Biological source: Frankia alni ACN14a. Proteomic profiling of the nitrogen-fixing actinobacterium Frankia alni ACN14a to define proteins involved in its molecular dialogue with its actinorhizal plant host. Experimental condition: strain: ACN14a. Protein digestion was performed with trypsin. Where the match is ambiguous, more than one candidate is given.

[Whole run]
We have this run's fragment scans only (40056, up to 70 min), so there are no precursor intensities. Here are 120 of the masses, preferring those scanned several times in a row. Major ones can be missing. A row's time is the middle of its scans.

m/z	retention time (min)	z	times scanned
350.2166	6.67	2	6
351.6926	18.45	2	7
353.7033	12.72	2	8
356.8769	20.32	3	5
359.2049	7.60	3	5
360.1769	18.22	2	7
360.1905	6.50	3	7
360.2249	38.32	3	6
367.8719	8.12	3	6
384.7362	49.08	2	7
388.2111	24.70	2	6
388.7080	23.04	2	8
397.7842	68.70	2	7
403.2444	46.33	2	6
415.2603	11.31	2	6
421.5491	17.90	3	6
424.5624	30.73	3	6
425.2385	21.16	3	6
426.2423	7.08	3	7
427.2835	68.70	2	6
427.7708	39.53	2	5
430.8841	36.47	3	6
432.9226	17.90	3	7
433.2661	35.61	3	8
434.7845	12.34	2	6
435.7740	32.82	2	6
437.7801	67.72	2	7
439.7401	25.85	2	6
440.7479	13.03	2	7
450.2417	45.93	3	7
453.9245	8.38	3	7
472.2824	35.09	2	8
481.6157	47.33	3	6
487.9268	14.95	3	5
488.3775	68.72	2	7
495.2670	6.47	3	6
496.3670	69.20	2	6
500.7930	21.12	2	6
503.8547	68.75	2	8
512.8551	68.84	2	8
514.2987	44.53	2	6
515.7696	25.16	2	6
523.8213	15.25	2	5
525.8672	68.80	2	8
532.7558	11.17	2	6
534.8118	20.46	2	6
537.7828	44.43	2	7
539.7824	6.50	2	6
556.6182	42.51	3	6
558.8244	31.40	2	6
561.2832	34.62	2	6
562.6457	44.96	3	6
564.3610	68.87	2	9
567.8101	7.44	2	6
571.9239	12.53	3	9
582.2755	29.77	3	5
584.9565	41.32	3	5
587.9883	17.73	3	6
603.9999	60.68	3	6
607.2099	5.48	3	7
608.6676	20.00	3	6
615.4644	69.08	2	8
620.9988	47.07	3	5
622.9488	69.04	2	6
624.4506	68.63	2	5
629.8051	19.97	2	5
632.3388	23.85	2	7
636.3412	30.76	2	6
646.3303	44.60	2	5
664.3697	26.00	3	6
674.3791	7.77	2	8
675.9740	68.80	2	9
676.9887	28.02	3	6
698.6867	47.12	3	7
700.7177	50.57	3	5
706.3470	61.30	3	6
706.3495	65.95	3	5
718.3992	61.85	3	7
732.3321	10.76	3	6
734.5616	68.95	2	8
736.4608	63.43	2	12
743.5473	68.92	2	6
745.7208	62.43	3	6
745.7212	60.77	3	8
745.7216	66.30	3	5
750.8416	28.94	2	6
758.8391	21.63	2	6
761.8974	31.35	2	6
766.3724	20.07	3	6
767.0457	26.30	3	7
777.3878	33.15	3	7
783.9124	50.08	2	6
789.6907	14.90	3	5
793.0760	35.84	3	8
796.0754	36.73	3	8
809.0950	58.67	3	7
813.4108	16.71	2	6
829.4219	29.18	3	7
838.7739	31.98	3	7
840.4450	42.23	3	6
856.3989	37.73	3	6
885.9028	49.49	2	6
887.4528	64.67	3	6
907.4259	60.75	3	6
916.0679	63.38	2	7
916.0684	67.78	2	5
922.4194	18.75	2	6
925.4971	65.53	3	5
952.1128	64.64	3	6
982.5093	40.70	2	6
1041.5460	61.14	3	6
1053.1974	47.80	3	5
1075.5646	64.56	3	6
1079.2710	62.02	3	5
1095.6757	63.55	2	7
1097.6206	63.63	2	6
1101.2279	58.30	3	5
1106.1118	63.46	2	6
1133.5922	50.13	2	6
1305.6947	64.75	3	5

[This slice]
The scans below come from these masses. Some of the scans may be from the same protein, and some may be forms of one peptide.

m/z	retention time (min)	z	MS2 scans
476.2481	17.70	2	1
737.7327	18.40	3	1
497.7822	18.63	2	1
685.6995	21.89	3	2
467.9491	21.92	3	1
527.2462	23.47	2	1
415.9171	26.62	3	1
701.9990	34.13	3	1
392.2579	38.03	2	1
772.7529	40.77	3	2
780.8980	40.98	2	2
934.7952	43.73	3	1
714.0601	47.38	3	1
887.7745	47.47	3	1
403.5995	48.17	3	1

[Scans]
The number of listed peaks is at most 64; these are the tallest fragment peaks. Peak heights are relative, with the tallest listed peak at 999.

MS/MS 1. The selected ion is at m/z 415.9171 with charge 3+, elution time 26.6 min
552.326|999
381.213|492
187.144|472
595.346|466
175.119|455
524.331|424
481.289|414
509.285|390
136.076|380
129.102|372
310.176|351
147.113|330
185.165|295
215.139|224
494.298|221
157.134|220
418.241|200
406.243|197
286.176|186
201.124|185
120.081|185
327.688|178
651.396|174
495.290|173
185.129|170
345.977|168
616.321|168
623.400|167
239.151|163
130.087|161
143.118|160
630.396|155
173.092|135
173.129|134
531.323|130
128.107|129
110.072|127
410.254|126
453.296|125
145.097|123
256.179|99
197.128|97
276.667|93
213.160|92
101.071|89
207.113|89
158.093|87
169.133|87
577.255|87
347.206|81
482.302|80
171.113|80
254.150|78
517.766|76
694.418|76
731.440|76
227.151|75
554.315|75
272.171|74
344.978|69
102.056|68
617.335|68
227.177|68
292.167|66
Peptide call: VRPGAAVTIAYK - firm
From: endopeptidase La (FRAAL6029, Q0RD21)
Fragment annotation:
147.113	y1
310.176	y2
381.213	y3
494.298	y4
595.346	y5
694.418	y6
256.179	b2
410.254	b4
481.289	b5
552.326	b6
276.667	b6^2
651.396	b7
129.102	y1-H2O
130.087	y1-NH3
292.167	y2-H2O
239.151	b2-NH3
120.081	b2-NH3^2
453.296	a5
524.331	a6
623.400	a7
286.176	int(TIA)
136.076	Y immonium

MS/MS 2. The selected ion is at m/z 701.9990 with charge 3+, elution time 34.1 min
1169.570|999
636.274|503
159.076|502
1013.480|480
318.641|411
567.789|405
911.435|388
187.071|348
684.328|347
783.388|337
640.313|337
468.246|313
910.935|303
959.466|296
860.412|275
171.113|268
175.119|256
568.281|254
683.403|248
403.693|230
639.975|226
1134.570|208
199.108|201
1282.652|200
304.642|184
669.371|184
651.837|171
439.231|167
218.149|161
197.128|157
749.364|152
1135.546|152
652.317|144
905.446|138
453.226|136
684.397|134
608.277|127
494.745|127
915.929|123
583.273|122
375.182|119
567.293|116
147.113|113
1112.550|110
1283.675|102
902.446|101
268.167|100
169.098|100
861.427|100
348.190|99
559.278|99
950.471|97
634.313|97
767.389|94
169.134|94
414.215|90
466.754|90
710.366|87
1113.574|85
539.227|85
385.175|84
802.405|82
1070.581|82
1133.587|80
Peptide call: GEPTADNHIGVTEVTDSYAK - firm
From: AB hydrolase-1 domain-containing protein (FRAAL0482, Q0RTE4)
Fragment annotation:
147.113	y1
218.149	y2
468.246	y4
583.273	y5
684.328	y6
783.388	y7
1013.480	y9
1112.550	y10
1169.570	y11
1282.652	y12
710.366	y13^2
767.389	y14^2
860.412	y16^2
910.935	y17^2
959.466	y18^2
639.975	y18^3
187.071	b2
385.175	b4
159.076	a2
171.113	int(IG)
199.108	int(PT)
636.274	int(PTADNH)
640.313	y18^3 M+1
911.435	y17^2 M+1

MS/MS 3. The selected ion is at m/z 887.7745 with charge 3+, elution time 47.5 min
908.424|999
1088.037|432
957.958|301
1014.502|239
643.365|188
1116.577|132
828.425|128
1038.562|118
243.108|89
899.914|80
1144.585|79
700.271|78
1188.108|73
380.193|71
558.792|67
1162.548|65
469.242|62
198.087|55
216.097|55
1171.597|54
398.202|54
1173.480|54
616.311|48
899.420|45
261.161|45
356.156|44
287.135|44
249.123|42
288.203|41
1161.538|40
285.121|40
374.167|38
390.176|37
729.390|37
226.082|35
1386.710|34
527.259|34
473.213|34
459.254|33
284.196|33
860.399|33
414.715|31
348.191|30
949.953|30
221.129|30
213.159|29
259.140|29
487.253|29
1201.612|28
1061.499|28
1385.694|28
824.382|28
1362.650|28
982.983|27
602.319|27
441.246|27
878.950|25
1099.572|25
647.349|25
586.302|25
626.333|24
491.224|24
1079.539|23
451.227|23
Peptide call: ASGASIFLVPAANC(+57.02)ADATSVDSGRAPR - good
From: endopeptidase La (FRAAL6029, Q0RD21)
Fragment annotation:
643.365	y6
1116.577	y11
558.792	y11^2
616.311	y12^2
824.382	y16^2
908.424	y18^2
957.958	y19^2
1014.502	y20^2
1088.037	y21^2
1144.585	y22^2
216.097	b3
287.135	b4
374.167	b5
487.253	b6
626.333	y6-NH3
899.420	y18-H2O^2
899.914	y18-NH3^2
198.087	b3-H2O
356.156	b5-H2O
469.242	b6-H2O
729.390	b8-H2O
259.140	a4
459.254	a6
213.159	int(LV)
261.161	int(IF)
348.191	int(SIF)

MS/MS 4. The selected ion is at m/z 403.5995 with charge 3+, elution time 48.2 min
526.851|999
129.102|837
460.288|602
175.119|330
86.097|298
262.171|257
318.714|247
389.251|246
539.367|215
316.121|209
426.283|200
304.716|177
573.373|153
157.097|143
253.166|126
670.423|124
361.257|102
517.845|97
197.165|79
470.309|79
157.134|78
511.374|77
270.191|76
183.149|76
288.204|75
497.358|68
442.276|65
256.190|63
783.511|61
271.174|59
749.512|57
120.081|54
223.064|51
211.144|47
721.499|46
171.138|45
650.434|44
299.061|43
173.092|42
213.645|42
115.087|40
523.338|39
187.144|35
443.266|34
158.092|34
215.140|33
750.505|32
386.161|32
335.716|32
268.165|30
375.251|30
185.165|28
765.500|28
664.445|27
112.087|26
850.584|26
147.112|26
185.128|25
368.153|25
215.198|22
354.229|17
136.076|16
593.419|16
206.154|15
Peptide call: GVLRLPLATLR - firm
From: AB hydrolase-1 domain-containing protein (FRAAL0482, Q0RTE4)
Fragment annotation:
175.119	y1
288.204	y2
389.251	y3
460.288	y4
573.373	y5
670.423	y6
335.716	y6^2
783.511	y7
470.309	y8^2
526.851	y9^2
157.097	b2
426.283	b4
213.645	b4^2
539.367	b5
318.714	b6^2
375.251	b7^2
517.845	b10^2
158.092	y1-NH3
270.191	y2-H2O
271.174	y2-NH3
442.276	y4-H2O
443.266	y4-NH3
765.500	y7-H2O
129.102	a2
511.374	a5
157.134	int(LA-CO)
173.092	int(AT)
183.149	int(LP-CO)
185.128	int(LA)
187.144	int(TL-CO)
211.144	int(LP)
215.140	int(TL)
86.097	L/I immonium
112.087	R-NH3 immonium

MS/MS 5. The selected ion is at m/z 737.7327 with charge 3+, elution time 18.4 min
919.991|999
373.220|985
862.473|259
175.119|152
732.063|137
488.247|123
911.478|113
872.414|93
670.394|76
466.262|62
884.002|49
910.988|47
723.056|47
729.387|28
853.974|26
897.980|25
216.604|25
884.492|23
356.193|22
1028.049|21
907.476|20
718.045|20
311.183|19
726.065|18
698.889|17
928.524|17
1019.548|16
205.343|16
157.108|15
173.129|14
Peptide call: RGGKPATVTITTRPATDDPTR - good
From: endopeptidase La (FRAAL6029, Q0RD21)
Fragment annotation:
175.119	y1
373.220	y3
488.247	y4
872.414	y8
1028.049	y20^2
670.394	b13^2
862.473	b17^2
919.991	b18^2
157.108	y1-H2O
356.193	y3-NH3
910.988	b18-H2O^2
911.478	b18-NH3^2
732.063	precursor-NH3^3

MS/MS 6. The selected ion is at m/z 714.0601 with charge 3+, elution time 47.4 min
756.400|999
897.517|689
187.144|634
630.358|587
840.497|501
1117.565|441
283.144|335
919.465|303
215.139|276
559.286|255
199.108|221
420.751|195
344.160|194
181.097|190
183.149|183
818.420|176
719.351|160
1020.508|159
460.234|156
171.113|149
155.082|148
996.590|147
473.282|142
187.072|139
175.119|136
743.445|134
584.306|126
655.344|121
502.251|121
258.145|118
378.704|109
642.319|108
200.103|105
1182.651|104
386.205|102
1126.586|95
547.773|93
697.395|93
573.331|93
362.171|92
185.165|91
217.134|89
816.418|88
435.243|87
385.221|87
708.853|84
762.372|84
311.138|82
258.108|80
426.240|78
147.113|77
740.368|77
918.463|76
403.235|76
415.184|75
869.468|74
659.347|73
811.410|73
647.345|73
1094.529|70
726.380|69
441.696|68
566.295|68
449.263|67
Peptide call: TIAGTGTITAAGEVGPIGGIQQK - good
From: endopeptidase La (FRAAL6029, Q0RD21)
Fragment annotation:
147.113	y1
403.235	y3
573.331	y5
630.358	y6
743.445	y7
840.497	y8
420.751	y8^2
897.517	y9
449.263	y9^2
996.590	y10
1182.651	y12
215.139	b2
258.145	y2-NH3
385.221	y3-H2O
386.205	y3-NH3
426.240	b5-H2O
584.306	b7-H2O
697.395	b8-H2O
869.468	b10-H2O
1126.586	b13-H2O
187.144	a2
200.103	int(AAG)
258.108	int(AGE)

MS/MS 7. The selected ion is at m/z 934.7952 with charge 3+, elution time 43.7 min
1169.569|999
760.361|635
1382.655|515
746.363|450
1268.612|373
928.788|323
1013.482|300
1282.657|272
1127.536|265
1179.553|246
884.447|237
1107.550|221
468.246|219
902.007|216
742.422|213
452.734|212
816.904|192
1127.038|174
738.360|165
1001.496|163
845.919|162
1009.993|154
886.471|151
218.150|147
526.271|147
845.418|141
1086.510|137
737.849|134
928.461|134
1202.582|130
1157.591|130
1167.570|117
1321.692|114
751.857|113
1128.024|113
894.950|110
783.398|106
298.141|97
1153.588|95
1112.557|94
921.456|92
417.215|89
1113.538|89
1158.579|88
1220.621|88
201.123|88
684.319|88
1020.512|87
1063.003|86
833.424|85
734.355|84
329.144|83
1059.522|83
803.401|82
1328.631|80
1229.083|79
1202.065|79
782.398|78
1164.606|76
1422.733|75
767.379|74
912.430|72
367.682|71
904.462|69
Peptide call: DLEALRGEPTADNHIGVTEVTDSYAK picked at isotope +1 - firm
From: AB hydrolase-1 domain-containing protein (FRAAL0482, Q0RTE4)
Fragment annotation:
218.150	y2
468.246	y4
684.319	y6
783.398	y7
912.430	y8
1013.482	y9
1112.557	y10
1169.569	y11
1282.657	y12
767.379	y14^2
884.447	b8
1153.588	b11
1268.612	b12
1382.655	b13
760.361	b14^2
816.904	b15^2
845.418	b16^2
894.950	b17^2
1009.993	b19^2
1059.522	b20^2
1167.570	b22^2
751.857	b14-NH3^2
1202.065	b23-H2O^2
201.123	a2
928.461	precursor-H2O^3
928.788	precursor-NH3^3
845.919	b16^2 M+1

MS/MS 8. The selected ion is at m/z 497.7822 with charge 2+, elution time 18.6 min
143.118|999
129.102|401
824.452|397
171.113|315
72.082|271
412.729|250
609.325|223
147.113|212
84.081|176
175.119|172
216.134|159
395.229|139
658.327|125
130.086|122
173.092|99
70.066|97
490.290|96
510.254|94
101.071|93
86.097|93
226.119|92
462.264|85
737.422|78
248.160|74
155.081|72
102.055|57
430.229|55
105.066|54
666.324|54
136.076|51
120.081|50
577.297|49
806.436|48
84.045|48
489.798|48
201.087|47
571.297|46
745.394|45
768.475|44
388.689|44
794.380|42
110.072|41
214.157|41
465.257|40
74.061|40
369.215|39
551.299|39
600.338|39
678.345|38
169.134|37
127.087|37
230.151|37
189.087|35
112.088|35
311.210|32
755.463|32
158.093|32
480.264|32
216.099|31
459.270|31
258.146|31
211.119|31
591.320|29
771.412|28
Peptide call: AVSKVDFTK - firm
From: AB hydrolase-1 domain-containing protein (FRAAL0482, Q0RTE4)
Fragment annotation:
147.113	y1
248.160	y2
395.229	y3
510.254	y4
609.325	y5
737.422	y6
369.215	y6^2
824.452	y7
412.729	y7^2
462.264	y8^2
171.113	b2
258.146	b3
600.338	b6
129.102	y1-H2O
130.086	y1-NH3
806.436	y7-H2O
143.118	a2
230.151	a3
216.134	int(SK)
430.229	int(SKVD)
72.082	V immonium
74.061	T immonium
84.081	K-NH3 immonium
120.081	F immonium

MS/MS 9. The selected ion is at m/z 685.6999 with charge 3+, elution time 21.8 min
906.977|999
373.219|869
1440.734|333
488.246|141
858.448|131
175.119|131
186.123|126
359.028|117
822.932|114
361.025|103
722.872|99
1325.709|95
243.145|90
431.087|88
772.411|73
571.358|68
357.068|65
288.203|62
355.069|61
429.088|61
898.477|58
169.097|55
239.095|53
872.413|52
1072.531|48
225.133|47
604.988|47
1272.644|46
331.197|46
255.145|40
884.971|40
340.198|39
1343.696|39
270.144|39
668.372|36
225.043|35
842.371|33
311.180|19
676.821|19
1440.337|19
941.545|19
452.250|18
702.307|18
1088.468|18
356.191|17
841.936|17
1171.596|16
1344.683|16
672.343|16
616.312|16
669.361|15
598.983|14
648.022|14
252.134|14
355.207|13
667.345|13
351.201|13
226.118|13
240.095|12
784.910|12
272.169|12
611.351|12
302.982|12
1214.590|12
Against scan 5, this peptide measures about 156.10 Da lighter. The peaks in common include scan 5's y1, y3, y4 and y8. Shifted by that mass, divided by the ion's charge: that scan's b18^2 to 841.936 (b17^2 here).
Peptide call: GGKPATVTITTRPATDDPTR - firm
From: endopeptidase La (FRAAL6029, Q0RD21)
Fragment annotation:
175.119	y1
373.219	y3
488.246	y4
872.413	y8
1343.696	y12
672.343	y12^2
722.872	y13^2
772.411	y14^2
822.932	y15^2
858.448	y16^2
906.977	y17^2
604.988	y17^3
243.145	b3
340.198	b4
611.351	b7
841.936	b17^2
355.207	y3-H2O
356.191	y3-NH3
225.133	b3-H2O
226.118	b3-NH3
169.097	int(PA)
186.123	int(GK)
252.134	int(PAT-H2O)
270.144	int(PAT)

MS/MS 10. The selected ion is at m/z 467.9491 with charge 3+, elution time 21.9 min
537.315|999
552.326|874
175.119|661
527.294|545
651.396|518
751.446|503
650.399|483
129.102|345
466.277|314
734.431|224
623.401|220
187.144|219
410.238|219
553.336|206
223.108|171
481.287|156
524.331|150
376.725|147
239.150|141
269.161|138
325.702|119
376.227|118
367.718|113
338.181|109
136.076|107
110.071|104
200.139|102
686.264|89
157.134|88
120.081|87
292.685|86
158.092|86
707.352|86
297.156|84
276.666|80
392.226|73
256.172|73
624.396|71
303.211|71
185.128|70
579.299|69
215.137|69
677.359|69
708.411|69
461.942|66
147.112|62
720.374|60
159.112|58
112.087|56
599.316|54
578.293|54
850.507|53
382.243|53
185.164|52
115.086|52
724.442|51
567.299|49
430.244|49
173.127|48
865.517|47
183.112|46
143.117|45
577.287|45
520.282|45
Against scan 1, the neutral mass is about 156.10 Da heavier. Recurring here: that scan's b5, b6, b6^2 and b7. Shifted by that mass: that scan's y1 to 303.211 (y2 here), y2 to 466.277 (y3 here), y3 to 537.315 (y4 here), y4 to 650.399 (y5 here), y5 to 751.446 (y6 here).
Peptide call: VRPGAAVTIAYKR - firm
From: endopeptidase La (FRAAL6029, Q0RD21)
Fragment annotation:
175.119	y1
303.211	y2
466.277	y3
537.315	y4
269.161	y4^2
650.399	y5
325.702	y5^2
751.446	y6
376.227	y6^2
850.507	y7
481.287	b5
552.326	b6
276.666	b6^2
651.396	b7
376.725	b8^2
865.517	b9
158.092	y1-NH3
520.282	y4-NH3
239.150	b2-NH3
120.081	b2-NH3^2
734.431	b8-H2O
367.718	b8-H2O^2
524.331	a6
623.401	a7
461.942	precursor-H2O^3
157.134	int(IA-CO)
185.128	int(IA)
187.144	int(TI-CO)
215.137	int(TI)
297.156	int(PGAA)
112.087	R-NH3 immonium
136.076	Y immonium

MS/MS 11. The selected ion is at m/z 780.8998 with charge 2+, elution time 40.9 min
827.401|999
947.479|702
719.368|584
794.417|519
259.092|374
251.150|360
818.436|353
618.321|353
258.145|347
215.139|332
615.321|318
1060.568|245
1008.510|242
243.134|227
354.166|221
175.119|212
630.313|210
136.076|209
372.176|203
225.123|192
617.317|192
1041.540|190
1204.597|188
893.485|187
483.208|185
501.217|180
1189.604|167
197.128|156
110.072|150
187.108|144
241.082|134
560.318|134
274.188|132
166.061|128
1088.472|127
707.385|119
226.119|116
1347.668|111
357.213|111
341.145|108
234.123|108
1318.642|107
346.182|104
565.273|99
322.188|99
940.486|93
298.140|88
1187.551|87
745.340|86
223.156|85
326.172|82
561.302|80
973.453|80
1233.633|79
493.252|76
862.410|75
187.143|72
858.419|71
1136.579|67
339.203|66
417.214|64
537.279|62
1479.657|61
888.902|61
Peptide call: SVAVYTIPDGSPAAGR - good
From: endopeptidase La (FRAAL6029, Q0RD21)
Fragment annotation:
175.119	y1
615.321	y7
827.401	y9
940.486	y10
1041.540	y11
1204.597	y12
187.108	b2
258.145	b3
357.213	b4
339.203	b4-H2O
326.172	int(IPD)
136.076	Y immonium
Apparently also in the isolation window: ELEEIEVTGGTEVR/2 at m/z 780.90, with b2 243.134, y2 274.188, b3 372.176, b4 501.217, y5 561.302, y6 618.321, y7 719.368, y8 818.436, y9 947.479, y10 1060.568, y11 1189.604, y12 1318.642

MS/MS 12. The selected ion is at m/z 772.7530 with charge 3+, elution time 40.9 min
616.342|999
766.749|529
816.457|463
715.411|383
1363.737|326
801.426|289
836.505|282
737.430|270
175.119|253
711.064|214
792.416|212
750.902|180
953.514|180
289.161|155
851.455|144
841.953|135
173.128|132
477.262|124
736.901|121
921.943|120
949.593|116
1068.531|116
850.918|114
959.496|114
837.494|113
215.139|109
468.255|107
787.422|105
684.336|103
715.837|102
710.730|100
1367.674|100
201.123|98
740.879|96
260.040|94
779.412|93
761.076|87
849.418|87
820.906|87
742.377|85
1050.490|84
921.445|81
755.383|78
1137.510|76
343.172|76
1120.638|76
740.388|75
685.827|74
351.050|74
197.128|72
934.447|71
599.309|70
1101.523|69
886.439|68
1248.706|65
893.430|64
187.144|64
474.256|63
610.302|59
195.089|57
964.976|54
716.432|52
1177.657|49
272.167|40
Peptide call: ADRAPLLVLGNGADHTVPASVSR - firm
From: AB hydrolase-1 domain-containing protein (FRAAL0482, Q0RTE4)
Fragment annotation:
175.119	y1
616.342	y6
715.411	y7
816.457	y8
953.514	y9
477.262	y9^2
1068.531	y10
1367.674	y14
684.336	y14^2
740.879	y15^2
710.730	y21^3
343.172	b3
737.430	b7
836.505	b8
949.593	b9
1120.638	b11
1177.657	b12
1248.706	b13
1363.737	b14
750.902	b15^2
801.426	b16^2
599.309	y6-NH3
468.255	y9-H2O^2
792.416	b16-H2O^2
841.953	b17-H2O^2
766.749	precursor-H2O^3
173.128	int(TV-CO)
197.128	int(VP)
201.123	int(TV)
711.064	y21^3 M+1

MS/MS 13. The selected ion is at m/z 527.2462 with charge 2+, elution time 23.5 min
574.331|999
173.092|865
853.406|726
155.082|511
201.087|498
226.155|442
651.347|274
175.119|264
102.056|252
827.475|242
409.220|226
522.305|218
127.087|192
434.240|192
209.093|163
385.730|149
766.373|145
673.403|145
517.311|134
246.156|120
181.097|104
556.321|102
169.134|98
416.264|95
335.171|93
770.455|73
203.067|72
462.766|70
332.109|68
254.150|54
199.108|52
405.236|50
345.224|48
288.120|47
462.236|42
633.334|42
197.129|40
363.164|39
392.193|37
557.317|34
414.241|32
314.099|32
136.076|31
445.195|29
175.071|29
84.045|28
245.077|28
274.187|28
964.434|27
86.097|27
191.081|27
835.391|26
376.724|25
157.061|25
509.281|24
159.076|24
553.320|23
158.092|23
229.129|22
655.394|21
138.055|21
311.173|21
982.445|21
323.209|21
Peptide call: AESDELYAR - firm
From: AB hydrolase-1 domain-containing protein (FRAAL0482, Q0RTE4)
Fragment annotation:
175.119	y1
246.156	y2
409.220	y3
522.305	y4
651.347	y5
766.373	y6
853.406	y7
982.445	y8
201.087	b2
288.120	b3
158.092	y1-NH3
229.129	y2-NH3
392.193	y3-NH3
633.334	y5-H2O
835.391	y7-H2O
964.434	y8-H2O
173.092	a2
175.071	int(SD-CO)
203.067	int(SD)
245.077	int(DE)
314.099	int(ESD-H2O)
332.109	int(ESD)
445.195	int(SDEL)
84.045	E-H2O immonium
86.097	L/I immonium
102.056	E immonium
136.076	Y immonium
Apparently also in the isolation window: EPGPVGTAAVR/2 at m/z 527.29, with y2 274.187, y3 345.224, y4 416.264, y5 517.311, y6 574.331, y7 673.403, y8 770.455, y9 827.475

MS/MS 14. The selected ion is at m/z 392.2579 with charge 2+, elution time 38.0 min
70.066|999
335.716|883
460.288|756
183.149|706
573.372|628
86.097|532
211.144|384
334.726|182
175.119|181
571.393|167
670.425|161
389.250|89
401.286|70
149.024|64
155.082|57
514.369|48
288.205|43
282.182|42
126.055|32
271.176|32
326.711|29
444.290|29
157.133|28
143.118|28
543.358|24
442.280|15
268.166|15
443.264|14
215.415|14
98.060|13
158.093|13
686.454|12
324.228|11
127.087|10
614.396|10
Against scan 4, this peptide measures about 425.28 Da lighter. Shared peaks include that scan's y1, y2, y3, y4, y5, y6 and y6^2.
Peptide call: LPLATLR - firm
From: AB hydrolase-1 domain-containing protein (FRAAL0482, Q0RTE4)
Fragment annotation:
175.119	y1
288.205	y2
389.250	y3
460.288	y4
573.372	y5
670.425	y6
335.716	y6^2
211.144	b2
324.228	b3
158.093	y1-NH3
271.176	y2-NH3
442.280	y4-H2O
443.264	y4-NH3
326.711	y6-H2O^2
183.149	a2
282.182	int(PLA)
70.066	P immonium
86.097	L/I immonium

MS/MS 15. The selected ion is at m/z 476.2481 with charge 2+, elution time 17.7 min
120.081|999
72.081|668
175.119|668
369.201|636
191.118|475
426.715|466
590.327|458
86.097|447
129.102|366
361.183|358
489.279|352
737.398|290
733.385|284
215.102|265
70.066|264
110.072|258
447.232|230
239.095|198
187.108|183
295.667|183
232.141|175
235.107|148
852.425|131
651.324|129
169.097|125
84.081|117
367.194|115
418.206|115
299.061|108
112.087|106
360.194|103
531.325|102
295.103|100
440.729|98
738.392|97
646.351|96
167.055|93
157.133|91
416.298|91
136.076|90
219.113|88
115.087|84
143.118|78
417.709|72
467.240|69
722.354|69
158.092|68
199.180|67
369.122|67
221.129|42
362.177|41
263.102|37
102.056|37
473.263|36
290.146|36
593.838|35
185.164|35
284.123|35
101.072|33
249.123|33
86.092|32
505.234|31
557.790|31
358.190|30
Peptide call: VDFTKADR - firm
From: AB hydrolase-1 domain-containing protein (FRAAL0482, Q0RTE4)
Fragment annotation:
175.119	y1
290.146	y2
361.183	y3
489.279	y4
590.327	y5
295.667	y5^2
737.398	y6
369.201	y6^2
852.425	y7
426.715	y7^2
215.102	b2
362.177	b3
158.092	y1-NH3
360.194	y6-H2O^2
417.709	y7-H2O^2
418.206	y7-NH3^2
187.108	a2
467.240	precursor-H2O^2
221.129	int(FT-CO)
235.107	int(DF-CO)
249.123	int(FT)
263.102	int(DF)
72.081	V immonium
84.081	K-NH3 immonium
112.087	R-NH3 immonium
120.081	F immonium

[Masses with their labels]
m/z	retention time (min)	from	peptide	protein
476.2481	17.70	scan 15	VDFTKADR	AB hydrolase-1 domain-containing protein (Q0RTE4)
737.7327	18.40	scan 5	RGGKPATVTITTRPATDDPTR	endopeptidase La (Q0RD21)
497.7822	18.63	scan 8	AVSKVDFTK	AB hydrolase-1 domain-containing protein (Q0RTE4)
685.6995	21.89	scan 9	GGKPATVTITTRPATDDPTR	endopeptidase La (Q0RD21)
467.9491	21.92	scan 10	VRPGAAVTIAYKR	endopeptidase La (Q0RD21)
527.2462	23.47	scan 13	AESDELYAR	AB hydrolase-1 domain-containing protein (Q0RTE4)
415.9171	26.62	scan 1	VRPGAAVTIAYK	endopeptidase La (Q0RD21)
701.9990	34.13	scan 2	GEPTADNHIGVTEVTDSYAK	AB hydrolase-1 domain-containing protein (Q0RTE4)
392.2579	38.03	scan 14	LPLATLR	AB hydrolase-1 domain-containing protein (Q0RTE4)
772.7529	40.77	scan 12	ADRAPLLVLGNGADHTVPASVSR	AB hydrolase-1 domain-containing protein (Q0RTE4)
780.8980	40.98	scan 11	SVAVYTIPDGSPAAGR	endopeptidase La (Q0RD21)
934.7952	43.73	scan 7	DLEALRGEPTADNHIGVTEVTDSYAK picked at isotope +1	AB hydrolase-1 domain-containing protein (Q0RTE4)
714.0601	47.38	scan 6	TIAGTGTITAAGEVGPIGGIQQK	endopeptidase La (Q0RD21)
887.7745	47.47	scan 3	ASGASIFLVPAANC(+57.02)ADATSVDSGRAPR	endopeptidase La (Q0RD21)
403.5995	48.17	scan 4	GVLRLPLATLR	AB hydrolase-1 domain-containing protein (Q0RTE4)

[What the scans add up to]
- Scans 1, 3, 5, 6, 9, 10 and 11: 7 peptides of endopeptidase La (FRAAL6029, Q0RD21). These scans cover residues 138-153, 181-213, 264-286 and 292-318 of its 346 residues.
- Scans 2, 4, 7, 8, 12, 13, 14 and 15: 8 peptides of AB hydrolase-1 domain-containing protein (FRAAL0482, Q0RTE4). These scans cover residues 59-84, 127-137, 171-179 and 201-232 of its 282 residues.